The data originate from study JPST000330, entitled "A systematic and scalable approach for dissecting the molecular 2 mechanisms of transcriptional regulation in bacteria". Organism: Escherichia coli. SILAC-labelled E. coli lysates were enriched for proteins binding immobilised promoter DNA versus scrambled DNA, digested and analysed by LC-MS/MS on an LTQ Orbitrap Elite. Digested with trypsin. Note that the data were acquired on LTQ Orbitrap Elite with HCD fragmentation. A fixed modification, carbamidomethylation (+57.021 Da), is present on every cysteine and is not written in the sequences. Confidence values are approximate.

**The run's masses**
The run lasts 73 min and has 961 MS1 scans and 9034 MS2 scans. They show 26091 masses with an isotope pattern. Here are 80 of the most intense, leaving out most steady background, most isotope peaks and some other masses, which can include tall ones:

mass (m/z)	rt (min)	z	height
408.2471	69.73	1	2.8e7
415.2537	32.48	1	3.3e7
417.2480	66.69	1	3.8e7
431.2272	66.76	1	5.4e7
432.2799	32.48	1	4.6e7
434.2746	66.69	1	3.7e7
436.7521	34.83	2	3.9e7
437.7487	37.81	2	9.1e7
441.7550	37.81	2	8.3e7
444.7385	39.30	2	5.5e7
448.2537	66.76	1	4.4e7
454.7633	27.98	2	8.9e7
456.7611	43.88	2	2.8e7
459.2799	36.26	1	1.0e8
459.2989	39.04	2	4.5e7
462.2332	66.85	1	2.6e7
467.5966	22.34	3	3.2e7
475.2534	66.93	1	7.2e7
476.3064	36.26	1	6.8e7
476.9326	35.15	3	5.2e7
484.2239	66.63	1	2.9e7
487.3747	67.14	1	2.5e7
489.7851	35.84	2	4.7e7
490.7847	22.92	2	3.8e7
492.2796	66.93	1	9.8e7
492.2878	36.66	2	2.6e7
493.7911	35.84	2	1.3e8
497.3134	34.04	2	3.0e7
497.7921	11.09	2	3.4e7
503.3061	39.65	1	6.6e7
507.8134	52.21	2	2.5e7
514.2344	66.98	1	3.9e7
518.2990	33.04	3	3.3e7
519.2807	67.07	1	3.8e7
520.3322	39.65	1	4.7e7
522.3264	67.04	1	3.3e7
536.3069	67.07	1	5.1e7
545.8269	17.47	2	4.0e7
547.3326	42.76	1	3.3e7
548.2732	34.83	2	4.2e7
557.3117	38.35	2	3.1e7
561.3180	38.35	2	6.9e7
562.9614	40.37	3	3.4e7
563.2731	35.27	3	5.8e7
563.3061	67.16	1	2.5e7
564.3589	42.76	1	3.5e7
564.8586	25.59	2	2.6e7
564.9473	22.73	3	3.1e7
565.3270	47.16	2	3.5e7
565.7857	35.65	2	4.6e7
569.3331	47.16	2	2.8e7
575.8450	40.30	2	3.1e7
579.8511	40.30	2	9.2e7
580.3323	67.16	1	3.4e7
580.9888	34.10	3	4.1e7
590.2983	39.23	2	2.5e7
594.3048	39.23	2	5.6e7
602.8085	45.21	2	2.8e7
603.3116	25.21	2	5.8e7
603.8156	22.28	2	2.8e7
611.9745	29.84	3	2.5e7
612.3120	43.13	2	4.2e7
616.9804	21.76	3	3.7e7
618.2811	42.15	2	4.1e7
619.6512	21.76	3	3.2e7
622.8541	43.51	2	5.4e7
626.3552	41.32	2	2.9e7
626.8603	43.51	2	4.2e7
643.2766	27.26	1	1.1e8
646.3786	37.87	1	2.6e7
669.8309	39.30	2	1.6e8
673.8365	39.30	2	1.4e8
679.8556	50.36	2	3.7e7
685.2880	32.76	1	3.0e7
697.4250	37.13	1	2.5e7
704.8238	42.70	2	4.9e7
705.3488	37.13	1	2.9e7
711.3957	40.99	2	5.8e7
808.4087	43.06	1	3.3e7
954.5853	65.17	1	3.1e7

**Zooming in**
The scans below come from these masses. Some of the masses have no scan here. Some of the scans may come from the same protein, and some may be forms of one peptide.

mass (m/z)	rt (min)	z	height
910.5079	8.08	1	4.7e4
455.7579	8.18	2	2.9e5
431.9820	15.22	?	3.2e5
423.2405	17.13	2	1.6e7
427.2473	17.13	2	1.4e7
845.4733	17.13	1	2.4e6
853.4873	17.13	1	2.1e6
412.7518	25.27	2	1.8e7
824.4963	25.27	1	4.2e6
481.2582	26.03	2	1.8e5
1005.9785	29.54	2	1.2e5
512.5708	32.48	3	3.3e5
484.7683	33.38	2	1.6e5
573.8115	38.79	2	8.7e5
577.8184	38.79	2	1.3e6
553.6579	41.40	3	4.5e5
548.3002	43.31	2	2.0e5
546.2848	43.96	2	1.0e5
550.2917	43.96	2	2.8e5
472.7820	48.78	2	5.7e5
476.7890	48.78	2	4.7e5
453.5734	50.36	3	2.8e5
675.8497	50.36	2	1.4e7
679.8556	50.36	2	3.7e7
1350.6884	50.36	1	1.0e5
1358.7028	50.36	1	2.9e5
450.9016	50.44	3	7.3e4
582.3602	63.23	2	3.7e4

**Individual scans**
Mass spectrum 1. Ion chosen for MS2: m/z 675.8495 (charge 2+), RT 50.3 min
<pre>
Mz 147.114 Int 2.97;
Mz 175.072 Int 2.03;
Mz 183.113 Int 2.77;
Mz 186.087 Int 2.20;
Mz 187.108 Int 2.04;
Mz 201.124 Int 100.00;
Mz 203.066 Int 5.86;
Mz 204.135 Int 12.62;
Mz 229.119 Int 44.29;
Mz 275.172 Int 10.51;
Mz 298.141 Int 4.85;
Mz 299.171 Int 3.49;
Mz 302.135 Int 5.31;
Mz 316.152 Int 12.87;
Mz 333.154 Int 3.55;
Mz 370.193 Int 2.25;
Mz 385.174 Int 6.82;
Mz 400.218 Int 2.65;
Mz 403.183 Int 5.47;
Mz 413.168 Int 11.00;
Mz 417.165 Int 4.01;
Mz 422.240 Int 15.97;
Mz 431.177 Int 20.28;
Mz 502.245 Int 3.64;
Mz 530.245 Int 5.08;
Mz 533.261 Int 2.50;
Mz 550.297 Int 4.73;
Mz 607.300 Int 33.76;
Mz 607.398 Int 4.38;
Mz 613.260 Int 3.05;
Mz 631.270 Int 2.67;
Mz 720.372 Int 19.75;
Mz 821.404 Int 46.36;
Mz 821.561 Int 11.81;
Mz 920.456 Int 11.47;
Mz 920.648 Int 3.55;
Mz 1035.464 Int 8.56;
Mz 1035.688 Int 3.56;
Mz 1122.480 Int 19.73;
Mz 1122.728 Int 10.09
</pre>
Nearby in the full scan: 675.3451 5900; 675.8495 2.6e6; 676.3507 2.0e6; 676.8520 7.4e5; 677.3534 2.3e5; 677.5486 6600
Best hit: DLSDVTLGQFAGK
Estimated confidence: almost certain
Source protein: Thiol peroxidase (tpx, P0A864)
What each peak is:
<pre>
Mz 147.114 Int 2.97 y1;
Mz 175.072 Int 2.03 int SD-CO;
Mz 183.113 Int 2.77 none;
Mz 186.087 Int 2.20 int GQ;
Mz 187.108 Int 2.04 y2-NH3;
Mz 201.124 Int 100.00 a2;
Mz 203.066 Int 5.86 int SD;
Mz 204.135 Int 12.62 y2;
Mz 229.119 Int 44.29 b2;
Mz 275.172 Int 10.51 y3;
Mz 298.141 Int 4.85 b3-H2O;
Mz 299.171 Int 3.49 int LGQ;
Mz 302.135 Int 5.31 int SDV;
Mz 316.152 Int 12.87 b3;
Mz 333.154 Int 3.55 int GQF;
Mz 370.193 Int 2.25 none;
Mz 385.174 Int 6.82 none;
Mz 400.218 Int 2.65 int TLGQ;
Mz 403.183 Int 5.47 a4;
Mz 413.168 Int 11.00 b4-H2O;
Mz 417.165 Int 4.01 none;
Mz 422.240 Int 15.97 y4;
Mz 431.177 Int 20.28 b4;
Mz 502.245 Int 3.64 a5;
Mz 530.245 Int 5.08 b5;
Mz 533.261 Int 2.50 none;
Mz 550.297 Int 4.73 y5;
Mz 607.300 Int 33.76 none;
Mz 607.398 Int 4.38 none;
Mz 613.260 Int 3.05 none;
Mz 631.270 Int 2.67 none;
Mz 720.372 Int 19.75 none;
Mz 821.404 Int 46.36 none;
Mz 821.561 Int 11.81 none;
Mz 920.456 Int 11.47 none;
Mz 920.648 Int 3.55 none;
Mz 1035.464 Int 8.56 none;
Mz 1035.688 Int 3.56 none;
Mz 1122.480 Int 19.73 none;
Mz 1122.728 Int 10.09 none
</pre>

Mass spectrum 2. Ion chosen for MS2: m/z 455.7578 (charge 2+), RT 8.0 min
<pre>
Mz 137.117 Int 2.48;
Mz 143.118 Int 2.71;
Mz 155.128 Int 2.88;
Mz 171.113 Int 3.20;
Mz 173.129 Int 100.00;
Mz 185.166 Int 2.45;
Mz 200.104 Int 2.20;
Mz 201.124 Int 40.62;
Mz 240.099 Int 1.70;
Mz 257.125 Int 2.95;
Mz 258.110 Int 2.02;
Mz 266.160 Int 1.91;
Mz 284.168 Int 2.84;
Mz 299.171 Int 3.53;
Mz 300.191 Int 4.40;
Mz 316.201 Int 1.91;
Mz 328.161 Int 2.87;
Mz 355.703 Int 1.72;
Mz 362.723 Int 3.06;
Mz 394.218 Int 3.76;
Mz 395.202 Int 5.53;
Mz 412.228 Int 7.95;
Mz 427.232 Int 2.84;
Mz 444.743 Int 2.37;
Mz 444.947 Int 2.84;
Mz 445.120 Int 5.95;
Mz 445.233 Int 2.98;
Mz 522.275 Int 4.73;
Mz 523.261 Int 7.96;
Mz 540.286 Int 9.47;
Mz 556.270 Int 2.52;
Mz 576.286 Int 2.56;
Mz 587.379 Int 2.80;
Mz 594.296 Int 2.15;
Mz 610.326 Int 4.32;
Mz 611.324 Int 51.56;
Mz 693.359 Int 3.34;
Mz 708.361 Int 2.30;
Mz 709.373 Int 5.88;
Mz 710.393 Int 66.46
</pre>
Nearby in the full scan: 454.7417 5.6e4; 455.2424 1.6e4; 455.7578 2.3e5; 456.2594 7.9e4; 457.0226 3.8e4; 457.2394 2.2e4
Best hit: ISVAGAQEK[Label:13C(6)15N(2)]
Estimated confidence: almost certain
Source protein: Serine/threonine-protein kinase toxin HipA (hipA, P23874)
What each peak is:
<pre>
Mz 137.117 Int 2.48 y1-H2O;
Mz 143.118 Int 2.71 int VA-CO;
Mz 155.128 Int 2.88 y1;
Mz 171.113 Int 3.20 int VA;
Mz 173.129 Int 100.00 a2;
Mz 185.166 Int 2.45 none;
Mz 200.104 Int 2.20 int AQ;
Mz 201.124 Int 40.62 b2;
Mz 240.099 Int 1.70 int QE-H2O;
Mz 257.125 Int 2.95 int GAQ;
Mz 258.110 Int 2.02 int QE;
Mz 266.160 Int 1.91 y2-H2O;
Mz 284.168 Int 2.84 y2;
Mz 299.171 Int 3.53 int VAGA;
Mz 300.191 Int 4.40 b3;
Mz 316.201 Int 1.91 none;
Mz 328.161 Int 2.87 int AGAQ;
Mz 355.703 Int 1.72 y7^2+;
Mz 362.723 Int 3.06 none;
Mz 394.218 Int 3.76 y3-H2O;
Mz 395.202 Int 5.53 y3-NH3;
Mz 412.228 Int 7.95 y3;
Mz 427.232 Int 2.84 none;
Mz 444.743 Int 2.37 none;
Mz 444.947 Int 2.84 none;
Mz 445.120 Int 5.95 none;
Mz 445.233 Int 2.98 none;
Mz 522.275 Int 4.73 y5-H2O;
Mz 523.261 Int 7.96 y5-NH3;
Mz 540.286 Int 9.47 y5;
Mz 556.270 Int 2.52 none;
Mz 576.286 Int 2.56 none;
Mz 587.379 Int 2.80 none;
Mz 594.296 Int 2.15 y6-NH3;
Mz 610.326 Int 4.32 none;
Mz 611.324 Int 51.56 y6;
Mz 693.359 Int 3.34 none;
Mz 708.361 Int 2.30 none;
Mz 709.373 Int 5.88 none;
Mz 710.393 Int 66.46 y7
</pre>

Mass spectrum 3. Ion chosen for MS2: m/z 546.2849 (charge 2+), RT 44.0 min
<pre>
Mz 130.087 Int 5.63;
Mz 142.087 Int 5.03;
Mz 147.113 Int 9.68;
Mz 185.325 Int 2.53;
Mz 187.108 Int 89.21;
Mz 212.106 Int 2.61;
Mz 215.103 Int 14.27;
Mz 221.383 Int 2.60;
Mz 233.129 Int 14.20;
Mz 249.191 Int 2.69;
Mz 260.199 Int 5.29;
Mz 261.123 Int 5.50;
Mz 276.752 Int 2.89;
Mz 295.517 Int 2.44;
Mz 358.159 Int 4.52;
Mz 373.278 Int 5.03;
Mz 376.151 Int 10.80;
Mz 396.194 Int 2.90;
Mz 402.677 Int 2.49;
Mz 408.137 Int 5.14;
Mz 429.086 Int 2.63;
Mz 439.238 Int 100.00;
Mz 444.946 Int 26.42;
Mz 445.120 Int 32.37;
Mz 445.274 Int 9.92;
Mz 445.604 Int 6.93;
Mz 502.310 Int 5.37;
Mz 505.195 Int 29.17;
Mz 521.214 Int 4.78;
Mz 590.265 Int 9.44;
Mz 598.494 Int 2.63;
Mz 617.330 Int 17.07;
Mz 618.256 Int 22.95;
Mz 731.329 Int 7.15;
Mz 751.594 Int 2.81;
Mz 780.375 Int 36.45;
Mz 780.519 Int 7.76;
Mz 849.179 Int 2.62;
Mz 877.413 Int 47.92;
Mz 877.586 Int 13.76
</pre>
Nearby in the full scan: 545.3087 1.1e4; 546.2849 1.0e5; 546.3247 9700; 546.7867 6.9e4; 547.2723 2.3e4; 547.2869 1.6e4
Best hit: DVPYDEIIK
Estimated confidence: almost certain
Source protein: Tol-Pal system protein TolR (tolR, P0ABV8)
What each peak is:
<pre>
Mz 130.087 Int 5.63 y1-NH3;
Mz 142.087 Int 5.03 none;
Mz 147.113 Int 9.68 y1;
Mz 185.325 Int 2.53 none;
Mz 187.108 Int 89.21 a2;
Mz 212.106 Int 2.61 none;
Mz 215.103 Int 14.27 b2;
Mz 221.383 Int 2.60 none;
Mz 233.129 Int 14.20 int PY-CO;
Mz 249.191 Int 2.69 none;
Mz 260.199 Int 5.29 y2;
Mz 261.123 Int 5.50 int PY;
Mz 276.752 Int 2.89 none;
Mz 295.517 Int 2.44 none;
Mz 358.159 Int 4.52 int DEI;
Mz 373.278 Int 5.03 y3;
Mz 376.151 Int 10.80 int PYD;
Mz 396.194 Int 2.90 none;
Mz 402.677 Int 2.49 none;
Mz 408.137 Int 5.14 int YDE;
Mz 429.086 Int 2.63 none;
Mz 439.238 Int 100.00 y7^2+;
Mz 444.946 Int 26.42 none;
Mz 445.120 Int 32.37 none;
Mz 445.274 Int 9.92 none;
Mz 445.604 Int 6.93 none;
Mz 502.310 Int 5.37 y4;
Mz 505.195 Int 29.17 int PYDE;
Mz 521.214 Int 4.78 none;
Mz 590.265 Int 9.44 b5;
Mz 598.494 Int 2.63 none;
Mz 617.330 Int 17.07 y5;
Mz 618.256 Int 22.95 none;
Mz 731.329 Int 7.15 none;
Mz 751.594 Int 2.81 none;
Mz 780.375 Int 36.45 none;
Mz 780.519 Int 7.76 none;
Mz 849.179 Int 2.62 none;
Mz 877.413 Int 47.92 none;
Mz 877.586 Int 13.76 none
</pre>

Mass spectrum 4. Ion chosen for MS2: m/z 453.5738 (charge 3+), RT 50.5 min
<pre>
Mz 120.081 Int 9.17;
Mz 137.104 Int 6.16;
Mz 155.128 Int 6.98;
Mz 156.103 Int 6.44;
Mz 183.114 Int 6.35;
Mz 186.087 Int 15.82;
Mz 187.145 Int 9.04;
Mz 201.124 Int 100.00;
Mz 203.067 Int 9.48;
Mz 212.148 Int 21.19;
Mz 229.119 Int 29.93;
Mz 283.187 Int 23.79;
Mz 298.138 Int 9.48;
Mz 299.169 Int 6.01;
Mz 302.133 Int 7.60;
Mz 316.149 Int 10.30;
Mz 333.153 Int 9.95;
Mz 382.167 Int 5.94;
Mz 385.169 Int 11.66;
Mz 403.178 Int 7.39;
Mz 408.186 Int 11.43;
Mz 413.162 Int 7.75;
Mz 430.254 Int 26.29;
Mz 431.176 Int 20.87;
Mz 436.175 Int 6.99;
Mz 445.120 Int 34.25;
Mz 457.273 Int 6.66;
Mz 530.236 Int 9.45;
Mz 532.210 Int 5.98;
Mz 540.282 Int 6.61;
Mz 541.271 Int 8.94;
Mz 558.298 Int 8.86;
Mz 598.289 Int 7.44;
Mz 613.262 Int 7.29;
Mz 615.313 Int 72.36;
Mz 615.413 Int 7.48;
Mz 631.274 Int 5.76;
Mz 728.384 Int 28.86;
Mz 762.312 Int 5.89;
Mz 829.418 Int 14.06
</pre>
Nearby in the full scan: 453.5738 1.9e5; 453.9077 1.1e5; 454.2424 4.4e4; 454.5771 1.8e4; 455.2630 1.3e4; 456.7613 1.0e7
Relative to scan 1, this peptide measures about 8.02 Da heavier. The peaks in common include scan 1's b2, b3, b4 and b5. Shifted by that mass: that scan's y1 to 155.128, y2 to 212.148, y3 to 283.187, y4 to 430.254.
Best hit: DLSDVTLGQFAGK[Label:13C(6)15N(2)]
Estimated confidence: almost certain
Source protein: Thiol peroxidase (tpx, P0A864)
What each peak is:
<pre>
Mz 120.081 Int 9.17 immonium F;
Mz 137.104 Int 6.16 none;
Mz 155.128 Int 6.98 y1;
Mz 156.103 Int 6.44 none;
Mz 183.114 Int 6.35 none;
Mz 186.087 Int 15.82 int GQ;
Mz 187.145 Int 9.04 none;
Mz 201.124 Int 100.00 a2;
Mz 203.067 Int 9.48 int SD;
Mz 212.148 Int 21.19 y2;
Mz 229.119 Int 29.93 b2;
Mz 283.187 Int 23.79 y3;
Mz 298.138 Int 9.48 b3-H2O;
Mz 299.169 Int 6.01 int LGQ;
Mz 302.133 Int 7.60 int SDV;
Mz 316.149 Int 10.30 b3;
Mz 333.153 Int 9.95 int GQF;
Mz 382.167 Int 5.94 none;
Mz 385.169 Int 11.66 none;
Mz 403.178 Int 7.39 a4;
Mz 408.186 Int 11.43 none;
Mz 413.162 Int 7.75 b4-H2O;
Mz 430.254 Int 26.29 y4;
Mz 431.176 Int 20.87 b4;
Mz 436.175 Int 6.99 none;
Mz 445.120 Int 34.25 none;
Mz 457.273 Int 6.66 none;
Mz 530.236 Int 9.45 b5;
Mz 532.210 Int 5.98 none;
Mz 540.282 Int 6.61 none;
Mz 541.271 Int 8.94 y5-NH3;
Mz 558.298 Int 8.86 y5;
Mz 598.289 Int 7.44 y6-NH3;
Mz 613.262 Int 7.29 b6-H2O;
Mz 615.313 Int 72.36 y6;
Mz 615.413 Int 7.48 none;
Mz 631.274 Int 5.76 b6;
Mz 728.384 Int 28.86 none;
Mz 762.312 Int 5.89 none;
Mz 829.418 Int 14.06 none
</pre>

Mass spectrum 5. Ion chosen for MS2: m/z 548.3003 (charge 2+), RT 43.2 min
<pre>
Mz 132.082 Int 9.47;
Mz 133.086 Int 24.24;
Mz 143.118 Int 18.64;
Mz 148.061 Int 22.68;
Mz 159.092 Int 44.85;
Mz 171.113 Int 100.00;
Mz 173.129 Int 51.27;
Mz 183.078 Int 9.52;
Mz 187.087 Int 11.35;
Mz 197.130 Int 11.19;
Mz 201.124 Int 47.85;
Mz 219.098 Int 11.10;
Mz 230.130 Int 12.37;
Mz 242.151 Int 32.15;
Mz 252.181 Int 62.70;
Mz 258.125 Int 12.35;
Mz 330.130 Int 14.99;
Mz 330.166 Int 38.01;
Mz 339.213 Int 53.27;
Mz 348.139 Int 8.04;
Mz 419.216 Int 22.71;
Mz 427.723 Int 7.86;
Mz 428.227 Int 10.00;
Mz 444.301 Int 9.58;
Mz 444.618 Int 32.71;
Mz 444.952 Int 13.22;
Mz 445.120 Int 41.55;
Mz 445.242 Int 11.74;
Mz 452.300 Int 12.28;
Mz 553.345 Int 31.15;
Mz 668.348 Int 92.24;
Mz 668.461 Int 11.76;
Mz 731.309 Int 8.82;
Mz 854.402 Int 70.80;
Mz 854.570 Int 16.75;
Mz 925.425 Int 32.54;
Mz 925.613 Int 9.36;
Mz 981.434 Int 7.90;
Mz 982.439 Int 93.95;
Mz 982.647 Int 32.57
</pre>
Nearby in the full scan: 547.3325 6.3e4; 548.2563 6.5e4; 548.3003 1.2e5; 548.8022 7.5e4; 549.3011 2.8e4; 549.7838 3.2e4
Best hit: LGAWDTLSPK[Label:13C(6)15N(2)]
Estimated confidence: almost certain
Source protein: Molybdate-binding protein ModA (modA, P37329)
What each peak is:
<pre>
Mz 132.082 Int 9.47 none;
Mz 133.086 Int 24.24 none;
Mz 143.118 Int 18.64 a2;
Mz 148.061 Int 22.68 none;
Mz 159.092 Int 44.85 immonium W;
Mz 171.113 Int 100.00 b2;
Mz 173.129 Int 51.27 int LS-CO;
Mz 183.078 Int 9.52 none;
Mz 187.087 Int 11.35 none;
Mz 197.130 Int 11.19 none;
Mz 201.124 Int 47.85 int LS;
Mz 219.098 Int 11.10 none;
Mz 230.130 Int 12.37 int AW-CO;
Mz 242.151 Int 32.15 b3;
Mz 252.181 Int 62.70 y2;
Mz 258.125 Int 12.35 int AW;
Mz 330.130 Int 14.99 none;
Mz 330.166 Int 38.01 int DTL;
Mz 339.213 Int 53.27 y3;
Mz 348.139 Int 8.04 none;
Mz 419.216 Int 22.71 y7-NH3^2+;
Mz 427.723 Int 7.86 none;
Mz 428.227 Int 10.00 b4;
Mz 444.301 Int 9.58 none;
Mz 444.618 Int 32.71 none;
Mz 444.952 Int 13.22 none;
Mz 445.120 Int 41.55 none;
Mz 445.242 Int 11.74 none;
Mz 452.300 Int 12.28 y4;
Mz 553.345 Int 31.15 y5;
Mz 668.348 Int 92.24 none;
Mz 668.461 Int 11.76 none;
Mz 731.309 Int 8.82 none;
Mz 854.402 Int 70.80 none;
Mz 854.570 Int 16.75 none;
Mz 925.425 Int 32.54 none;
Mz 925.613 Int 9.36 none;
Mz 981.434 Int 7.90 none;
Mz 982.439 Int 93.95 none;
Mz 982.647 Int 32.57 none
</pre>

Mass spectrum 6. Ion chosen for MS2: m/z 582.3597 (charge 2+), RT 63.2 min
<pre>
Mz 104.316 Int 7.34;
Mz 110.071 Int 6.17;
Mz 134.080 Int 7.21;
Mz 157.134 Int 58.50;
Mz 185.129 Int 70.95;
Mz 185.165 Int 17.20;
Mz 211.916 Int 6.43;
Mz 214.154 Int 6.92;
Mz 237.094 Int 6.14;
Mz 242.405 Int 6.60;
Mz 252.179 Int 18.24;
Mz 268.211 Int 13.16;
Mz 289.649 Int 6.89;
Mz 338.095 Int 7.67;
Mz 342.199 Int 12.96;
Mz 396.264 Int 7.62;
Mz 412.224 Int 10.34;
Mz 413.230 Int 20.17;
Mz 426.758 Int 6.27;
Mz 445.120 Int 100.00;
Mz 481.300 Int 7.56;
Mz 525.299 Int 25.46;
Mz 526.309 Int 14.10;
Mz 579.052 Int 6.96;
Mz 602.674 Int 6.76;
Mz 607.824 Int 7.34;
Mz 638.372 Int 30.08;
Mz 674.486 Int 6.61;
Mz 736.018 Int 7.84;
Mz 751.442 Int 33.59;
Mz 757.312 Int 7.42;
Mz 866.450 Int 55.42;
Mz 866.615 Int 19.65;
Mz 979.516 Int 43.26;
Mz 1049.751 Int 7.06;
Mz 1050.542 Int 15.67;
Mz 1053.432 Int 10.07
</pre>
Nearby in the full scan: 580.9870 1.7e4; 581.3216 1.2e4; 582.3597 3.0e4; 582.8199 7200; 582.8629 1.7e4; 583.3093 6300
Best hit: LALDLLEQIK[Label:13C(6)15N(2)]
Estimated confidence: almost certain
Source protein: Peptidyl-prolyl cis-trans isomerase C (ppiC, P0A9L7)
What each peak is:
<pre>
Mz 104.316 Int 7.34 none;
Mz 110.071 Int 6.17 none;
Mz 134.080 Int 7.21 none;
Mz 157.134 Int 58.50 a2;
Mz 185.129 Int 70.95 b2;
Mz 185.165 Int 17.20 none;
Mz 211.916 Int 6.43 none;
Mz 214.154 Int 6.92 none;
Mz 237.094 Int 6.14 none;
Mz 242.405 Int 6.60 none;
Mz 252.179 Int 18.24 none;
Mz 268.211 Int 13.16 y2;
Mz 289.649 Int 6.89 none;
Mz 338.095 Int 7.67 none;
Mz 342.199 Int 12.96 int LDL;
Mz 396.264 Int 7.62 y3;
Mz 412.224 Int 10.34 none;
Mz 413.230 Int 20.17 b4;
Mz 426.758 Int 6.27 none;
Mz 445.120 Int 100.00 none;
Mz 481.300 Int 7.56 y8-H2O^2+;
Mz 525.299 Int 25.46 y4;
Mz 526.309 Int 14.10 b5;
Mz 579.052 Int 6.96 none;
Mz 602.674 Int 6.76 none;
Mz 607.824 Int 7.34 none;
Mz 638.372 Int 30.08 y5;
Mz 674.486 Int 6.61 none;
Mz 736.018 Int 7.84 none;
Mz 751.442 Int 33.59 y6;
Mz 757.312 Int 7.42 none;
Mz 866.450 Int 55.42 none;
Mz 866.615 Int 19.65 none;
Mz 979.516 Int 43.26 none;
Mz 1049.751 Int 7.06 none;
Mz 1050.542 Int 15.67 none;
Mz 1053.432 Int 10.07 none
</pre>

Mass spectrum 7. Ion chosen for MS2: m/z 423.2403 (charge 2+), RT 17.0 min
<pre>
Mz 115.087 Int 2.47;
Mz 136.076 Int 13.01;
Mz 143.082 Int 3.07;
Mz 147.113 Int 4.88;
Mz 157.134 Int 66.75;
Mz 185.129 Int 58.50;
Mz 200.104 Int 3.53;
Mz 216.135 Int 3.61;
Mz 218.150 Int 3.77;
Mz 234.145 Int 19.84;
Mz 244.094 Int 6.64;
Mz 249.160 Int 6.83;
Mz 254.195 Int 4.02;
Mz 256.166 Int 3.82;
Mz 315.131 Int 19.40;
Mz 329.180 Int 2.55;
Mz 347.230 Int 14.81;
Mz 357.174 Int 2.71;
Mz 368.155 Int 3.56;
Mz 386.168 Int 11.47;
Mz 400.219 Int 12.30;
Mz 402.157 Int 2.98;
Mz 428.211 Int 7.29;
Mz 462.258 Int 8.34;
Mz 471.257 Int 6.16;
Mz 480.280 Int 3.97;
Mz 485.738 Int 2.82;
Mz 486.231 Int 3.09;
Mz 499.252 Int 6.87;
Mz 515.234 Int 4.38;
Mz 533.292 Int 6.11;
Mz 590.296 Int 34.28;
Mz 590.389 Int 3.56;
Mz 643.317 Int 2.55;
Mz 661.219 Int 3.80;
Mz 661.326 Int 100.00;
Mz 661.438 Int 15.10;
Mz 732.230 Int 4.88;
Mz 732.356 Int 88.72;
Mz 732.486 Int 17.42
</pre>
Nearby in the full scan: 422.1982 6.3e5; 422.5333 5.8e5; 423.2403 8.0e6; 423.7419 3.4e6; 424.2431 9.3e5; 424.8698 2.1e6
Best hit: IAAGADISK
Estimated confidence: almost certain
Source protein: DNA-binding protein HU-beta (hupB, P0ACF6)
What each peak is:
<pre>
Mz 115.087 Int 2.47 int AA-CO;
Mz 136.076 Int 13.01 none;
Mz 143.082 Int 3.07 int AA;
Mz 147.113 Int 4.88 y1;
Mz 157.134 Int 66.75 a2;
Mz 185.129 Int 58.50 b2;
Mz 200.104 Int 3.53 int AAG;
Mz 216.135 Int 3.61 y2-H2O;
Mz 218.150 Int 3.77 none;
Mz 234.145 Int 19.84 y2;
Mz 244.094 Int 6.64 int GAD;
Mz 249.160 Int 6.83 none;
Mz 254.195 Int 4.02 none;
Mz 256.166 Int 3.82 b3;
Mz 315.131 Int 19.40 int AGAD;
Mz 329.180 Int 2.55 none;
Mz 347.230 Int 14.81 y3;
Mz 357.174 Int 2.71 int GADI;
Mz 368.155 Int 3.56 none;
Mz 386.168 Int 11.47 none;
Mz 400.219 Int 12.30 none;
Mz 402.157 Int 2.98 none;
Mz 428.211 Int 7.29 none;
Mz 462.258 Int 8.34 y4;
Mz 471.257 Int 6.16 a6;
Mz 480.280 Int 3.97 none;
Mz 485.738 Int 2.82 none;
Mz 486.231 Int 3.09 none;
Mz 499.252 Int 6.87 b6;
Mz 515.234 Int 4.38 none;
Mz 533.292 Int 6.11 y5;
Mz 590.296 Int 34.28 none;
Mz 590.389 Int 3.56 none;
Mz 643.317 Int 2.55 none;
Mz 661.219 Int 3.80 none;
Mz 661.326 Int 100.00 none;
Mz 661.438 Int 15.10 none;
Mz 732.230 Int 4.88 none;
Mz 732.356 Int 88.72 none;
Mz 732.486 Int 17.42 none
</pre>

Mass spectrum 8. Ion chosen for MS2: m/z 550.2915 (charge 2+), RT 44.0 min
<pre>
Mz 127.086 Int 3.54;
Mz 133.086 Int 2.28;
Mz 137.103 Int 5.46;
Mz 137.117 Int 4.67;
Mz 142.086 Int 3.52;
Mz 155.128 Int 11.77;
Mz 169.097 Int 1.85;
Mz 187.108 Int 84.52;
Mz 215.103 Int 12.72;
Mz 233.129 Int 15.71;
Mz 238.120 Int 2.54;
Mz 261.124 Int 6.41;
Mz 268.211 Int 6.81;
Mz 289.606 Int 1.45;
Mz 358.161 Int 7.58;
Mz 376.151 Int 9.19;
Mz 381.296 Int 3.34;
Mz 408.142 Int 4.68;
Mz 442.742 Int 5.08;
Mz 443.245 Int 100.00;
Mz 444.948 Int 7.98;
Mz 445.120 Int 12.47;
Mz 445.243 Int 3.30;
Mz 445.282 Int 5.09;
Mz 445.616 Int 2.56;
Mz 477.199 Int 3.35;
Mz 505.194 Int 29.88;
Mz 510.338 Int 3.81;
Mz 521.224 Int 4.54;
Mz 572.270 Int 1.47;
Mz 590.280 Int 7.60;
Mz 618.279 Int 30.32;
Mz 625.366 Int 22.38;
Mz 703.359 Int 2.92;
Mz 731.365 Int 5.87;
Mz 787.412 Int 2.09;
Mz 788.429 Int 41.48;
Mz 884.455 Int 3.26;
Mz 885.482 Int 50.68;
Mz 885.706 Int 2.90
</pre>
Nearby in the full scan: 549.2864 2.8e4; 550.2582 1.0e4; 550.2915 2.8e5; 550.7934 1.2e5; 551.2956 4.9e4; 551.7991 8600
Against scan 3, this peptide measures about 8.01 Da heavier. The peaks in common include that scan's b2. Moved by the same mass, divided by the ion's charge: that scan's y1 to 155.128, y2 to 268.211, y3 to 381.296, y7^2+ to 443.245.
Best hit: DVPYDEIIK[Label:13C(6)15N(2)]
Estimated confidence: almost certain
Source protein: Tol-Pal system protein TolR (tolR, P0ABV8)
What each peak is:
<pre>
Mz 127.086 Int 3.54 none;
Mz 133.086 Int 2.28 none;
Mz 137.103 Int 5.46 none;
Mz 137.117 Int 4.67 y1-H2O;
Mz 142.086 Int 3.52 none;
Mz 155.128 Int 11.77 y1;
Mz 169.097 Int 1.85 none;
Mz 187.108 Int 84.52 a2;
Mz 215.103 Int 12.72 b2;
Mz 233.129 Int 15.71 int PY-CO;
Mz 238.120 Int 2.54 none;
Mz 261.124 Int 6.41 int PY;
Mz 268.211 Int 6.81 y2;
Mz 289.606 Int 1.45 none;
Mz 358.161 Int 7.58 int DEI;
Mz 376.151 Int 9.19 int PYD;
Mz 381.296 Int 3.34 y3;
Mz 408.142 Int 4.68 int YDE;
Mz 442.742 Int 5.08 none;
Mz 443.245 Int 100.00 y7^2+;
Mz 444.948 Int 7.98 none;
Mz 445.120 Int 12.47 none;
Mz 445.243 Int 3.30 none;
Mz 445.282 Int 5.09 none;
Mz 445.616 Int 2.56 none;
Mz 477.199 Int 3.35 none;
Mz 505.194 Int 29.88 int PYDE;
Mz 510.338 Int 3.81 y4;
Mz 521.224 Int 4.54 int YDEI;
Mz 572.270 Int 1.47 none;
Mz 590.280 Int 7.60 none;
Mz 618.279 Int 30.32 int PYDEI;
Mz 625.366 Int 22.38 y5;
Mz 703.359 Int 2.92 none;
Mz 731.365 Int 5.87 int PYDEII;
Mz 787.412 Int 2.09 none;
Mz 788.429 Int 41.48 y6;
Mz 884.455 Int 3.26 none;
Mz 885.482 Int 50.68 y7;
Mz 885.706 Int 2.90 none
</pre>

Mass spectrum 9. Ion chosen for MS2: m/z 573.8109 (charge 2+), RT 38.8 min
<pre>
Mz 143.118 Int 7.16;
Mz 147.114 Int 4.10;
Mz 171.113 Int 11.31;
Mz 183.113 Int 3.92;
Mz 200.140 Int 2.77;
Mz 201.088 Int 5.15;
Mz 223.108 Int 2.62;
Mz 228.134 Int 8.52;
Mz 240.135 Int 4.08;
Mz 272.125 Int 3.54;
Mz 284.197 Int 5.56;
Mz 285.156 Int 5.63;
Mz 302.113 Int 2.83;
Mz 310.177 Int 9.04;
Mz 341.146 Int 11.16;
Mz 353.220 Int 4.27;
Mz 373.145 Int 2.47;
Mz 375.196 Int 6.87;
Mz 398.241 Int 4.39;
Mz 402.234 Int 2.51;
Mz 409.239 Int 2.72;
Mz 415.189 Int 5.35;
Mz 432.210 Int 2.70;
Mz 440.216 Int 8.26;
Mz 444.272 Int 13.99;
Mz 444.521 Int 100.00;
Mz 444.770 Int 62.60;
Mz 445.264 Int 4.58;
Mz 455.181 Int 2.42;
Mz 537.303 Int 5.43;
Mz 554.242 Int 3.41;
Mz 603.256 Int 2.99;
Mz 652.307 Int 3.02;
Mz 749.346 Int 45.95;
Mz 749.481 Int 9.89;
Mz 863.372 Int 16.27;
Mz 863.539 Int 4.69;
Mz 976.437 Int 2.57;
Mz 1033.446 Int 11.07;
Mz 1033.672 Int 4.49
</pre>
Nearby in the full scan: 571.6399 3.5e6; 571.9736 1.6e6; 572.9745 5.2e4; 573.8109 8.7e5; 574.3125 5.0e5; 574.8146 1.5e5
Best hit: LGLNPDQVYK
Estimated confidence: highly likely
Source protein: Cys-tRNA(Pro)/Cys-tRNA(Cys) deacylase YbaK (ybaK, P0AAR3)
What each peak is:
<pre>
Mz 143.118 Int 7.16 a2;
Mz 147.114 Int 4.10 y1;
Mz 171.113 Int 11.31 b2;
Mz 183.113 Int 3.92 none;
Mz 200.140 Int 2.77 none;
Mz 201.088 Int 5.15 none;
Mz 223.108 Int 2.62 none;
Mz 228.134 Int 8.52 none;
Mz 240.135 Int 4.08 none;
Mz 272.125 Int 3.54 none;
Mz 284.197 Int 5.56 b3;
Mz 285.156 Int 5.63 none;
Mz 302.113 Int 2.83 none;
Mz 310.177 Int 9.04 y2;
Mz 341.146 Int 11.16 none;
Mz 353.220 Int 4.27 none;
Mz 373.145 Int 2.47 none;
Mz 375.196 Int 6.87 y6^2+;
Mz 398.241 Int 4.39 b4;
Mz 402.234 Int 2.51 none;
Mz 409.239 Int 2.72 y3;
Mz 415.189 Int 5.35 none;
Mz 432.210 Int 2.70 none;
Mz 440.216 Int 8.26 none;
Mz 444.272 Int 13.99 none;
Mz 444.521 Int 100.00 none;
Mz 444.770 Int 62.60 none;
Mz 445.264 Int 4.58 none;
Mz 455.181 Int 2.42 none;
Mz 537.303 Int 5.43 y4;
Mz 554.242 Int 3.41 none;
Mz 603.256 Int 2.99 none;
Mz 652.307 Int 3.02 none;
Mz 749.346 Int 45.95 none;
Mz 749.481 Int 9.89 none;
Mz 863.372 Int 16.27 none;
Mz 863.539 Int 4.69 none;
Mz 976.437 Int 2.57 none;
Mz 1033.446 Int 11.07 none;
Mz 1033.672 Int 4.49 none
</pre>

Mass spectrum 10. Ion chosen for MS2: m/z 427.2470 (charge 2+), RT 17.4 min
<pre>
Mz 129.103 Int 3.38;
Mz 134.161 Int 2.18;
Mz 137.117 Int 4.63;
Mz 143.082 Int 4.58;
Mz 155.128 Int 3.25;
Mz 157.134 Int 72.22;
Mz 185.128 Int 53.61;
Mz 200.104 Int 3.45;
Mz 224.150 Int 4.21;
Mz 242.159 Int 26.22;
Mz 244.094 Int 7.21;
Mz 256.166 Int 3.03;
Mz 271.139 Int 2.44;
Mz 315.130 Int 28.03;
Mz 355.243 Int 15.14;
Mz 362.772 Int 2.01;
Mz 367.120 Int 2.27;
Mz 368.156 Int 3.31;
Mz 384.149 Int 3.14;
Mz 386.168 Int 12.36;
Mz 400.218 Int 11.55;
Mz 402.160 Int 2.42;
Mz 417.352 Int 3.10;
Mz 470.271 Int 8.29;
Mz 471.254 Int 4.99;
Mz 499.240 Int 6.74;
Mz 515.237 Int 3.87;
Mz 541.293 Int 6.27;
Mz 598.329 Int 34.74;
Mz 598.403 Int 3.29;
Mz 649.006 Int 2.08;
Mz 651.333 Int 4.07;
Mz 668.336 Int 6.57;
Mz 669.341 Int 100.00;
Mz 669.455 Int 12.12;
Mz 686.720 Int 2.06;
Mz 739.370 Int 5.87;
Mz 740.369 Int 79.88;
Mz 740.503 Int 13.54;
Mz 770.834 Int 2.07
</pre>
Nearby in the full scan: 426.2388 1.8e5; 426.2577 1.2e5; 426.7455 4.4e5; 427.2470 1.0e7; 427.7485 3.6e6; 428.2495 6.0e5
Against scan 7, the neutral mass is about 8.01 Da heavier. The peaks in common include scan 7's b2 and b3. Moved by the same mass: scan 7's y1 to 155.128, y2 to 242.159, y3 to 355.243, y4 to 470.271.
Best hit: IAAGADISK[Label:13C(6)15N(2)]
Estimated confidence: almost certain
Source protein: DNA-binding protein HU-beta (hupB, P0ACF6)
What each peak is:
<pre>
Mz 129.103 Int 3.38 none;
Mz 134.161 Int 2.18 none;
Mz 137.117 Int 4.63 y1-H2O;
Mz 143.082 Int 4.58 int AA;
Mz 155.128 Int 3.25 y1;
Mz 157.134 Int 72.22 a2;
Mz 185.128 Int 53.61 b2;
Mz 200.104 Int 3.45 int AAG;
Mz 224.150 Int 4.21 y2-H2O;
Mz 242.159 Int 26.22 y2;
Mz 244.094 Int 7.21 int GAD;
Mz 256.166 Int 3.03 b3;
Mz 271.139 Int 2.44 int AAGA;
Mz 315.130 Int 28.03 int AGAD;
Mz 355.243 Int 15.14 y3;
Mz 362.772 Int 2.01 none;
Mz 367.120 Int 2.27 none;
Mz 368.156 Int 3.31 none;
Mz 384.149 Int 3.14 none;
Mz 386.168 Int 12.36 none;
Mz 400.218 Int 11.55 none;
Mz 402.160 Int 2.42 none;
Mz 417.352 Int 3.10 none;
Mz 470.271 Int 8.29 y4;
Mz 471.254 Int 4.99 none;
Mz 499.240 Int 6.74 none;
Mz 515.237 Int 3.87 none;
Mz 541.293 Int 6.27 none;
Mz 598.329 Int 34.74 y6;
Mz 598.403 Int 3.29 none;
Mz 649.006 Int 2.08 none;
Mz 651.333 Int 4.07 none;
Mz 668.336 Int 6.57 none;
Mz 669.341 Int 100.00 none;
Mz 669.455 Int 12.12 none;
Mz 686.720 Int 2.06 none;
Mz 739.370 Int 5.87 none;
Mz 740.369 Int 79.88 none;
Mz 740.503 Int 13.54 none;
Mz 770.834 Int 2.07 none
</pre>

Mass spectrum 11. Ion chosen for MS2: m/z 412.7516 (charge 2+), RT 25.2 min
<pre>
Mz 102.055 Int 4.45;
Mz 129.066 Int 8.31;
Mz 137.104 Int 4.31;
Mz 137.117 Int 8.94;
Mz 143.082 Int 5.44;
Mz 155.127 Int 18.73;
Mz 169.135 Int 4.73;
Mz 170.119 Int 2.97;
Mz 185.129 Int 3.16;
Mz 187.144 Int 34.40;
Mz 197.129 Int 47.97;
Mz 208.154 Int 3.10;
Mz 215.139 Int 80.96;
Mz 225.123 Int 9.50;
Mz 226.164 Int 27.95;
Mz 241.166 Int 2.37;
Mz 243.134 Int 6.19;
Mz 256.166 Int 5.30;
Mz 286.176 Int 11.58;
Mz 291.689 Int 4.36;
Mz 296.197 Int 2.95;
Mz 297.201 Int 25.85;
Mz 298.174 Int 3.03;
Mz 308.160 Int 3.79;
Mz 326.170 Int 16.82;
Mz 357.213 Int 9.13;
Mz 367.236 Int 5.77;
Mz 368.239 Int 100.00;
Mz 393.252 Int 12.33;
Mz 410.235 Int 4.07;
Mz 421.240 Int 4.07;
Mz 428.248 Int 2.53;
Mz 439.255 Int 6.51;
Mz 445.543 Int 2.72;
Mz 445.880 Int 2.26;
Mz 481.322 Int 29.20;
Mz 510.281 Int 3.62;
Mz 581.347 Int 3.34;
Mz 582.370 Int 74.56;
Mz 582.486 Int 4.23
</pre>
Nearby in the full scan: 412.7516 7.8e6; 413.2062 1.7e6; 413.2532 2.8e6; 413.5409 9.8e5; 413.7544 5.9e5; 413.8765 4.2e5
Best hit: EITIAAAK[Label:13C(6)15N(2)]
Estimated confidence: almost certain
Source protein: DNA-binding protein HU-beta (hupB, P0ACF6)
What each peak is:
<pre>
Mz 102.055 Int 4.45 a1;
Mz 129.066 Int 8.31 none;
Mz 137.104 Int 4.31 none;
Mz 137.117 Int 8.94 y1-H2O;
Mz 143.082 Int 5.44 int AA;
Mz 155.127 Int 18.73 y1;
Mz 169.135 Int 4.73 none;
Mz 170.119 Int 2.97 none;
Mz 185.129 Int 3.16 int IA;
Mz 187.144 Int 34.40 none;
Mz 197.129 Int 47.97 none;
Mz 208.154 Int 3.10 y2-H2O;
Mz 215.139 Int 80.96 a2;
Mz 225.123 Int 9.50 b2-H2O;
Mz 226.164 Int 27.95 y2;
Mz 241.166 Int 2.37 y5^2+;
Mz 243.134 Int 6.19 b2;
Mz 256.166 Int 5.30 int IAA;
Mz 286.176 Int 11.58 int TIA;
Mz 291.689 Int 4.36 y6^2+;
Mz 296.197 Int 2.95 none;
Mz 297.201 Int 25.85 y3;
Mz 298.174 Int 3.03 none;
Mz 308.160 Int 3.79 none;
Mz 326.170 Int 16.82 b3-H2O;
Mz 357.213 Int 9.13 int TIAA;
Mz 367.236 Int 5.77 none;
Mz 368.239 Int 100.00 y4;
Mz 393.252 Int 12.33 none;
Mz 410.235 Int 4.07 none;
Mz 421.240 Int 4.07 none;
Mz 428.248 Int 2.53 none;
Mz 439.255 Int 6.51 b4-H2O;
Mz 445.543 Int 2.72 none;
Mz 445.880 Int 2.26 none;
Mz 481.322 Int 29.20 y5;
Mz 510.281 Int 3.62 none;
Mz 581.347 Int 3.34 none;
Mz 582.370 Int 74.56 y6;
Mz 582.486 Int 4.23 none
</pre>

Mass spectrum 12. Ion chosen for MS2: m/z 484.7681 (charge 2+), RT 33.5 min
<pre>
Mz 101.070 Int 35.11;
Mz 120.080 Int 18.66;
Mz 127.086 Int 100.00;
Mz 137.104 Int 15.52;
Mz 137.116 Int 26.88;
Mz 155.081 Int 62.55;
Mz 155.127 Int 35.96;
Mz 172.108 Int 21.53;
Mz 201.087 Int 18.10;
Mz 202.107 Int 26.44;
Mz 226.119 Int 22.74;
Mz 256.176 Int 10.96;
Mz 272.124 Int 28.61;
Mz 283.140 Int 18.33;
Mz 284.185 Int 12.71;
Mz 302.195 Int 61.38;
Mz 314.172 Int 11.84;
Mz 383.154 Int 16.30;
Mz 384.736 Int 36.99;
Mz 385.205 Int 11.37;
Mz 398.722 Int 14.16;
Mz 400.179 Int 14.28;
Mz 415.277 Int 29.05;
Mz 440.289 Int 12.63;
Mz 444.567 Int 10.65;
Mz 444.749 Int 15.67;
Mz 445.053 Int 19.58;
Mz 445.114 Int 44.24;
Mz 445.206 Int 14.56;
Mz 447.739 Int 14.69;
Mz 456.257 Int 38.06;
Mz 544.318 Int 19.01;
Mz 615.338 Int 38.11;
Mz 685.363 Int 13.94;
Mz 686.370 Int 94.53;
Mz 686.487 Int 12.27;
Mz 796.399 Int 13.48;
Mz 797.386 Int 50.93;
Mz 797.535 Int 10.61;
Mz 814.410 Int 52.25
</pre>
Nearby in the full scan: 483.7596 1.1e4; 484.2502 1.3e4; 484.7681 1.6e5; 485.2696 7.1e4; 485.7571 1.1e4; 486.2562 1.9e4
Best hit: GPQAAEIFK[Label:13C(6)15N(2)]
Estimated confidence: almost certain
Source protein: Molybdate-binding protein ModA (modA, P37329)
What each peak is:
<pre>
Mz 101.070 Int 35.11 immonium Q;
Mz 120.080 Int 18.66 immonium F;
Mz 127.086 Int 100.00 a2;
Mz 137.104 Int 15.52 none;
Mz 137.116 Int 26.88 y1-H2O;
Mz 155.081 Int 62.55 b2;
Mz 155.127 Int 35.96 y1;
Mz 172.108 Int 21.53 none;
Mz 201.087 Int 18.10 int AE;
Mz 202.107 Int 26.44 none;
Mz 226.119 Int 22.74 int PQ;
Mz 256.176 Int 10.96 none;
Mz 272.124 Int 28.61 int AAE;
Mz 283.140 Int 18.33 b3;
Mz 284.185 Int 12.71 y2-H2O;
Mz 302.195 Int 61.38 y2;
Mz 314.172 Int 11.84 int AEI;
Mz 383.154 Int 16.30 none;
Mz 384.736 Int 36.99 none;
Mz 385.205 Int 11.37 int AAEI;
Mz 398.722 Int 14.16 y7-H2O^2+;
Mz 400.179 Int 14.28 int QAAE;
Mz 415.277 Int 29.05 y3;
Mz 440.289 Int 12.63 none;
Mz 444.567 Int 10.65 none;
Mz 444.749 Int 15.67 none;
Mz 445.053 Int 19.58 none;
Mz 445.114 Int 44.24 none;
Mz 445.206 Int 14.56 none;
Mz 447.739 Int 14.69 y8-NH3^2+;
Mz 456.257 Int 38.06 y8^2+;
Mz 544.318 Int 19.01 y4;
Mz 615.338 Int 38.11 none;
Mz 685.363 Int 13.94 none;
Mz 686.370 Int 94.53 none;
Mz 686.487 Int 12.27 none;
Mz 796.399 Int 13.48 b8-H2O;
Mz 797.386 Int 50.93 b8-NH3;
Mz 797.535 Int 10.61 none;
Mz 814.410 Int 52.25 b8
</pre>

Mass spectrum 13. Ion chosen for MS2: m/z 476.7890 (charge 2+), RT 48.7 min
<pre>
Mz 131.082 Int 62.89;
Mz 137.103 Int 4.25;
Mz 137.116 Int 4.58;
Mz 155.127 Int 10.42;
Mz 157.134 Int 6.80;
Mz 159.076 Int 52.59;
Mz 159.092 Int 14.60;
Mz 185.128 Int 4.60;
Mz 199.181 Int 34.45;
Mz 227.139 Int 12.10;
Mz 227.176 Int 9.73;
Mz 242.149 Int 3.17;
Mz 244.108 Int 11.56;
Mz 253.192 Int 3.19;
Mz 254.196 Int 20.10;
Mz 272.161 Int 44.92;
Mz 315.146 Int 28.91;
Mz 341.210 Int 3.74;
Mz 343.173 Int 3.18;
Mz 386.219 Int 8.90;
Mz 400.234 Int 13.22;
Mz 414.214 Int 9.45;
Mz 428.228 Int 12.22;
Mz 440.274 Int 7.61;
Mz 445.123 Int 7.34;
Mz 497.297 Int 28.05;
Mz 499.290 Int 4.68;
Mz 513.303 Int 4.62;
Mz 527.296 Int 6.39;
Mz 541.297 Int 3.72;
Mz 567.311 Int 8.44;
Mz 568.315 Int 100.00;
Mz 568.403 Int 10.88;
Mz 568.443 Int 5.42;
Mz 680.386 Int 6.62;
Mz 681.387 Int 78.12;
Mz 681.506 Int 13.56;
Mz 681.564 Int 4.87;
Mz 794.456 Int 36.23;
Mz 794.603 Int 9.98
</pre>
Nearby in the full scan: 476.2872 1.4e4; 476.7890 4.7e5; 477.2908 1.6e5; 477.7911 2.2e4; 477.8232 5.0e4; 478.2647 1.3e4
Best hit: SALIAGWVK[Label:13C(6)15N(2)]
Estimated confidence: almost certain
Source protein: HTH-type transcriptional regulator RutR (rutR, Q8X4Z7)
What each peak is:
<pre>
Mz 131.082 Int 62.89 a2;
Mz 137.103 Int 4.25 none;
Mz 137.116 Int 4.58 y1-H2O;
Mz 155.127 Int 10.42 y1;
Mz 157.134 Int 6.80 int AL-CO;
Mz 159.076 Int 52.59 b2;
Mz 159.092 Int 14.60 immonium W;
Mz 185.128 Int 4.60 int AL;
Mz 199.181 Int 34.45 int LI-CO;
Mz 227.139 Int 12.10 none;
Mz 227.176 Int 9.73 int LI;
Mz 242.149 Int 3.17 int IAG;
Mz 244.108 Int 11.56 int GW;
Mz 253.192 Int 3.19 none;
Mz 254.196 Int 20.10 y2;
Mz 272.161 Int 44.92 b3;
Mz 315.146 Int 28.91 int AGW;
Mz 341.210 Int 3.74 y6^2+;
Mz 343.173 Int 3.18 int GWV;
Mz 386.219 Int 8.90 none;
Mz 400.234 Int 13.22 none;
Mz 414.214 Int 9.45 int AGWV;
Mz 428.228 Int 12.22 int IAGW;
Mz 440.274 Int 7.61 y3;
Mz 445.123 Int 7.34 none;
Mz 497.297 Int 28.05 y4;
Mz 499.290 Int 4.68 none;
Mz 513.303 Int 4.62 b6;
Mz 527.296 Int 6.39 none;
Mz 541.297 Int 3.72 none;
Mz 567.311 Int 8.44 none;
Mz 568.315 Int 100.00 none;
Mz 568.403 Int 10.88 none;
Mz 568.443 Int 5.42 none;
Mz 680.386 Int 6.62 none;
Mz 681.387 Int 78.12 none;
Mz 681.506 Int 13.56 none;
Mz 681.564 Int 4.87 none;
Mz 794.456 Int 36.23 none;
Mz 794.603 Int 9.98 none
</pre>

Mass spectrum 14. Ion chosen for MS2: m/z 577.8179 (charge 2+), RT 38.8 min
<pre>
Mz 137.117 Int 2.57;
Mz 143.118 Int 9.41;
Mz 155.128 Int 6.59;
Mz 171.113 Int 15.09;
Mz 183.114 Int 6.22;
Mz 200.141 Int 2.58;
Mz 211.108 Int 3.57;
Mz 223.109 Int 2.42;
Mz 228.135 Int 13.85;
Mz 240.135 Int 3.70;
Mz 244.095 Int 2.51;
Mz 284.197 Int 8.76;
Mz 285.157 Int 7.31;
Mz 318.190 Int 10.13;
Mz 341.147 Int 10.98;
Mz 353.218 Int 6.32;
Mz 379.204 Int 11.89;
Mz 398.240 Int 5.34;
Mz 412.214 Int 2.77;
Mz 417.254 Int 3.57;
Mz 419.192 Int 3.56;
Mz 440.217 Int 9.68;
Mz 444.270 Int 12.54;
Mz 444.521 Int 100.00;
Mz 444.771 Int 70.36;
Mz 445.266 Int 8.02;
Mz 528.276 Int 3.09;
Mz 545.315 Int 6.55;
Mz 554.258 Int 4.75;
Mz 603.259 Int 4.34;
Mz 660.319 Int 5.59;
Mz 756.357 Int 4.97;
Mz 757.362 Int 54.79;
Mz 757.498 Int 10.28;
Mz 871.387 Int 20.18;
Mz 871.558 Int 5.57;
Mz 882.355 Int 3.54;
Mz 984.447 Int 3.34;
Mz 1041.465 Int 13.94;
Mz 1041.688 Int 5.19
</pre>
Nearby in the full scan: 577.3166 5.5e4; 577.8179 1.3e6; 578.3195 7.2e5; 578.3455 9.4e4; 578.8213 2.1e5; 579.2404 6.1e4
Against scan 9, this peptide measures about 8.01 Da heavier. The peaks in common include that scan's b2, b3 and b4. Shifted by that mass, divided by the ion's charge: that scan's y1 to 155.128, y2 to 318.190, y3 to 417.254, y4 to 545.315, y6^2+ to 379.204.
Best hit: LGLNPDQVYK[Label:13C(6)15N(2)]
Estimated confidence: almost certain
Source protein: Cys-tRNA(Pro)/Cys-tRNA(Cys) deacylase YbaK (ybaK, P0AAR3)
What each peak is:
<pre>
Mz 137.117 Int 2.57 y1-H2O;
Mz 143.118 Int 9.41 a2;
Mz 155.128 Int 6.59 y1;
Mz 171.113 Int 15.09 b2;
Mz 183.114 Int 6.22 none;
Mz 200.141 Int 2.58 none;
Mz 211.108 Int 3.57 none;
Mz 223.109 Int 2.42 none;
Mz 228.135 Int 13.85 none;
Mz 240.135 Int 3.70 none;
Mz 244.095 Int 2.51 none;
Mz 284.197 Int 8.76 b3;
Mz 285.157 Int 7.31 none;
Mz 318.190 Int 10.13 y2;
Mz 341.147 Int 10.98 none;
Mz 353.218 Int 6.32 none;
Mz 379.204 Int 11.89 y6^2+;
Mz 398.240 Int 5.34 b4;
Mz 412.214 Int 2.77 none;
Mz 417.254 Int 3.57 y3;
Mz 419.192 Int 3.56 none;
Mz 440.217 Int 9.68 none;
Mz 444.270 Int 12.54 none;
Mz 444.521 Int 100.00 none;
Mz 444.771 Int 70.36 none;
Mz 445.266 Int 8.02 none;
Mz 528.276 Int 3.09 none;
Mz 545.315 Int 6.55 y4;
Mz 554.258 Int 4.75 none;
Mz 603.259 Int 4.34 none;
Mz 660.319 Int 5.59 none;
Mz 756.357 Int 4.97 none;
Mz 757.362 Int 54.79 none;
Mz 757.498 Int 10.28 none;
Mz 871.387 Int 20.18 none;
Mz 871.558 Int 5.57 none;
Mz 882.355 Int 3.54 none;
Mz 984.447 Int 3.34 none;
Mz 1041.465 Int 13.94 none;
Mz 1041.688 Int 5.19 none
</pre>

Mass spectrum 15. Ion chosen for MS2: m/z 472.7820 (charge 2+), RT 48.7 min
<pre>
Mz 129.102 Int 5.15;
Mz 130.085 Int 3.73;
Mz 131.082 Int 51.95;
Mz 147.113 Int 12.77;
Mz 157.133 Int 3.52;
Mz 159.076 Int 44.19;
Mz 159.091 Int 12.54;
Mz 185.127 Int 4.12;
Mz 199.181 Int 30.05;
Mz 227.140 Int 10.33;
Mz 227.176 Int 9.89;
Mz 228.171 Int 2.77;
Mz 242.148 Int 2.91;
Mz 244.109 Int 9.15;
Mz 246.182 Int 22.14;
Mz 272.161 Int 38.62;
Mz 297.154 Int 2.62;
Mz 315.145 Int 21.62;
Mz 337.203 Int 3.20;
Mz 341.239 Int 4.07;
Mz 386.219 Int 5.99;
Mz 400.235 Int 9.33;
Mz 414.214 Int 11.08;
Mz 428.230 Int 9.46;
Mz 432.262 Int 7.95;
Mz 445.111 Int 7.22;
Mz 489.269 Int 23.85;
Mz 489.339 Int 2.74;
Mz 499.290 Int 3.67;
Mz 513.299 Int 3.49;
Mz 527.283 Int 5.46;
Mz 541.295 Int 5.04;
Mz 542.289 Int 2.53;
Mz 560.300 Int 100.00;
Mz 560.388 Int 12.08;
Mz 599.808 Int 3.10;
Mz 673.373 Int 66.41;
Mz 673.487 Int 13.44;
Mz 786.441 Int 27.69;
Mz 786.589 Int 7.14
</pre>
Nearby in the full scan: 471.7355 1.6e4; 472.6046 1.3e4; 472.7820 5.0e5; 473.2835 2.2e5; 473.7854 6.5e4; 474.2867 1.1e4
Relative to scan 13, this peptide measures about 8.01 Da lighter. Shared peaks include scan 13's b2, b3 and b6. Moved by the same mass, divided by the ion's charge: scan 13's y1 to 147.113, y2 to 246.182, y3 to 432.262, y6^2+ to 337.203.
Best hit: SALIAGWVK
Estimated confidence: almost certain
Source protein: HTH-type transcriptional regulator RutR (rutR, Q8X4Z7)
What each peak is:
<pre>
Mz 129.102 Int 5.15 y1-H2O;
Mz 130.085 Int 3.73 y1-NH3;
Mz 131.082 Int 51.95 a2;
Mz 147.113 Int 12.77 y1;
Mz 157.133 Int 3.52 int AL-CO;
Mz 159.076 Int 44.19 b2;
Mz 159.091 Int 12.54 immonium W;
Mz 185.127 Int 4.12 int AL;
Mz 199.181 Int 30.05 int LI-CO;
Mz 227.140 Int 10.33 none;
Mz 227.176 Int 9.89 int LI;
Mz 228.171 Int 2.77 y2-H2O;
Mz 242.148 Int 2.91 int IAG;
Mz 244.109 Int 9.15 int GW;
Mz 246.182 Int 22.14 y2;
Mz 272.161 Int 38.62 b3;
Mz 297.154 Int 2.62 none;
Mz 315.145 Int 21.62 int AGW;
Mz 337.203 Int 3.20 y6^2+;
Mz 341.239 Int 4.07 none;
Mz 386.219 Int 5.99 none;
Mz 400.235 Int 9.33 none;
Mz 414.214 Int 11.08 int AGWV;
Mz 428.230 Int 9.46 int IAGW;
Mz 432.262 Int 7.95 y3;
Mz 445.111 Int 7.22 none;
Mz 489.269 Int 23.85 y4;
Mz 489.339 Int 2.74 none;
Mz 499.290 Int 3.67 none;
Mz 513.299 Int 3.49 b6;
Mz 527.283 Int 5.46 none;
Mz 541.295 Int 5.04 none;
Mz 542.289 Int 2.53 none;
Mz 560.300 Int 100.00 y5;
Mz 560.388 Int 12.08 none;
Mz 599.808 Int 3.10 none;
Mz 673.373 Int 66.41 none;
Mz 673.487 Int 13.44 none;
Mz 786.441 Int 27.69 none;
Mz 786.589 Int 7.14 none
</pre>

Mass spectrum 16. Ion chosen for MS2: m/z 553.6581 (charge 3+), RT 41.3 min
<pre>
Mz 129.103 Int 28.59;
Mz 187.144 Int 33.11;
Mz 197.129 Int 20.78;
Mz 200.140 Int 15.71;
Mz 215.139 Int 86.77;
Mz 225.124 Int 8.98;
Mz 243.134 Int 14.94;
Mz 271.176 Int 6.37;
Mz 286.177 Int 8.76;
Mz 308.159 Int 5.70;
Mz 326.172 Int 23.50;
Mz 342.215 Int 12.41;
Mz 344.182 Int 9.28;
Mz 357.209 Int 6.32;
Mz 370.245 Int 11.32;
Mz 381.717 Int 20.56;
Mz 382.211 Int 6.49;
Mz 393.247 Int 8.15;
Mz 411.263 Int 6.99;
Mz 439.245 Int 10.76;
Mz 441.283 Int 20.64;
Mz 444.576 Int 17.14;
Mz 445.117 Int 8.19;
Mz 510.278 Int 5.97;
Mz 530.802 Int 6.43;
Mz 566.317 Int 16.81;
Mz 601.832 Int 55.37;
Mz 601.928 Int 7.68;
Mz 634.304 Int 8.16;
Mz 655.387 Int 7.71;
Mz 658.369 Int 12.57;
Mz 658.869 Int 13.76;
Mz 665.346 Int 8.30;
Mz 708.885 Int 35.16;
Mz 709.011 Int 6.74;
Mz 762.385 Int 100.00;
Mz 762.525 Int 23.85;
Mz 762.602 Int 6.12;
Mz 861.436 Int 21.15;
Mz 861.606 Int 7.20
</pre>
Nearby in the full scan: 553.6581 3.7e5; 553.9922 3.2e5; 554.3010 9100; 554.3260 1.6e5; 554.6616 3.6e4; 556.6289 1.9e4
Best hit: EITIAAAKVPSFRAGK
Estimated confidence: highly likely
Source protein: DNA-binding protein HU-beta (hupB, P0ACF6)
What each peak is:
<pre>
Mz 129.103 Int 28.59 y1-H2O;
Mz 187.144 Int 33.11 none;
Mz 197.129 Int 20.78 none;
Mz 200.140 Int 15.71 none;
Mz 215.139 Int 86.77 a2;
Mz 225.124 Int 8.98 b2-H2O;
Mz 243.134 Int 14.94 b2;
Mz 271.176 Int 6.37 int AAK;
Mz 286.177 Int 8.76 int TIA;
Mz 308.159 Int 5.70 none;
Mz 326.172 Int 23.50 b3-H2O;
Mz 342.215 Int 12.41 none;
Mz 344.182 Int 9.28 b3;
Mz 357.209 Int 6.32 int TIAA;
Mz 370.245 Int 11.32 int AAKV;
Mz 381.717 Int 20.56 y7^2+;
Mz 382.211 Int 6.49 y7^2+ isotope;
Mz 393.247 Int 8.15 none;
Mz 411.263 Int 6.99 none;
Mz 439.245 Int 10.76 b4-H2O;
Mz 441.283 Int 20.64 none;
Mz 444.576 Int 17.14 none;
Mz 445.117 Int 8.19 none;
Mz 510.278 Int 5.97 b5-H2O;
Mz 530.802 Int 6.43 y10^2+;
Mz 566.317 Int 16.81 y11^2+;
Mz 601.832 Int 55.37 y12^2+;
Mz 601.928 Int 7.68 none;
Mz 634.304 Int 8.16 none;
Mz 655.387 Int 7.71 none;
Mz 658.369 Int 12.57 y13^2+;
Mz 658.869 Int 13.76 y13^2+ isotope;
Mz 665.346 Int 8.30 y6;
Mz 708.885 Int 35.16 y14^2+;
Mz 709.011 Int 6.74 none;
Mz 762.385 Int 100.00 none;
Mz 762.525 Int 23.85 none;
Mz 762.602 Int 6.12 none;
Mz 861.436 Int 21.15 none;
Mz 861.606 Int 7.20 none
</pre>

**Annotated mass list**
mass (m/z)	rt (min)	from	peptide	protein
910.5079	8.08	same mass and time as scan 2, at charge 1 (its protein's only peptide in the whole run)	ISVAGAQEK[Label:13C(6)15N(2)]	hipA (rests on one peptide)
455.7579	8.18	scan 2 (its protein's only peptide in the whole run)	ISVAGAQEK[Label:13C(6)15N(2)]	hipA (rests on one peptide)
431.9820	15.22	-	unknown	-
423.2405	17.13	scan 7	IAAGADISK	hupB
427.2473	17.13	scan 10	IAAGADISK[Label:13C(6)15N(2)]	hupB
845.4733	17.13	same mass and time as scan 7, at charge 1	IAAGADISK	hupB
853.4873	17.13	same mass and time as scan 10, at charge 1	IAAGADISK[Label:13C(6)15N(2)]	hupB
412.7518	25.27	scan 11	EITIAAAK[Label:13C(6)15N(2)]	hupB
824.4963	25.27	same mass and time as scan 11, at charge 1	EITIAAAK[Label:13C(6)15N(2)]	hupB
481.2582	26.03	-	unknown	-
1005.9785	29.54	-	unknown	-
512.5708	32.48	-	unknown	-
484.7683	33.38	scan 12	GPQAAEIFK[Label:13C(6)15N(2)]	modA
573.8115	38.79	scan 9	LGLNPDQVYK	ybaK
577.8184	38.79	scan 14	LGLNPDQVYK[Label:13C(6)15N(2)]	ybaK
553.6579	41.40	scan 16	EITIAAAKVPSFRAGK	hupB
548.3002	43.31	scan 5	LGAWDTLSPK[Label:13C(6)15N(2)]	modA
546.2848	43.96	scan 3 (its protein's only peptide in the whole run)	DVPYDEIIK	tolR (rests on one peptide)
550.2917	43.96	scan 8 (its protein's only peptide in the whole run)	DVPYDEIIK[Label:13C(6)15N(2)]	tolR (rests on one peptide)
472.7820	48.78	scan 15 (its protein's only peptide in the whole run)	SALIAGWVK	rutR (rests on one peptide)
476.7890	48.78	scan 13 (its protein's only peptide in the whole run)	SALIAGWVK[Label:13C(6)15N(2)]	rutR (rests on one peptide)
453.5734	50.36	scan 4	DLSDVTLGQFAGK[Label:13C(6)15N(2)]	tpx
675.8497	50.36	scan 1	DLSDVTLGQFAGK	tpx
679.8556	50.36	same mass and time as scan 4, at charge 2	DLSDVTLGQFAGK[Label:13C(6)15N(2)]	tpx
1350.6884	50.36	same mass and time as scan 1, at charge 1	DLSDVTLGQFAGK	tpx
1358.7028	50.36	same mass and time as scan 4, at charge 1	DLSDVTLGQFAGK[Label:13C(6)15N(2)]	tpx
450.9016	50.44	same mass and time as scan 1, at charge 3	DLSDVTLGQFAGK	tpx
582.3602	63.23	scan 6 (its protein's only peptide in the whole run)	LALDLLEQIK[Label:13C(6)15N(2)]	ppiC (rests on one peptide)

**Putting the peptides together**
- Scans 5 and 12: 2 peptides of Molybdate-binding protein ModA (modA, P37329). These scans cover residues 160-169 and 242-250 of its 257 residues.
- Scans 7, 10, 11 and 16: 3 peptides of DNA-binding protein HU-beta (hupB, P0ACF6). These scans cover residues 10-18 and 68-83 of its 90 residues.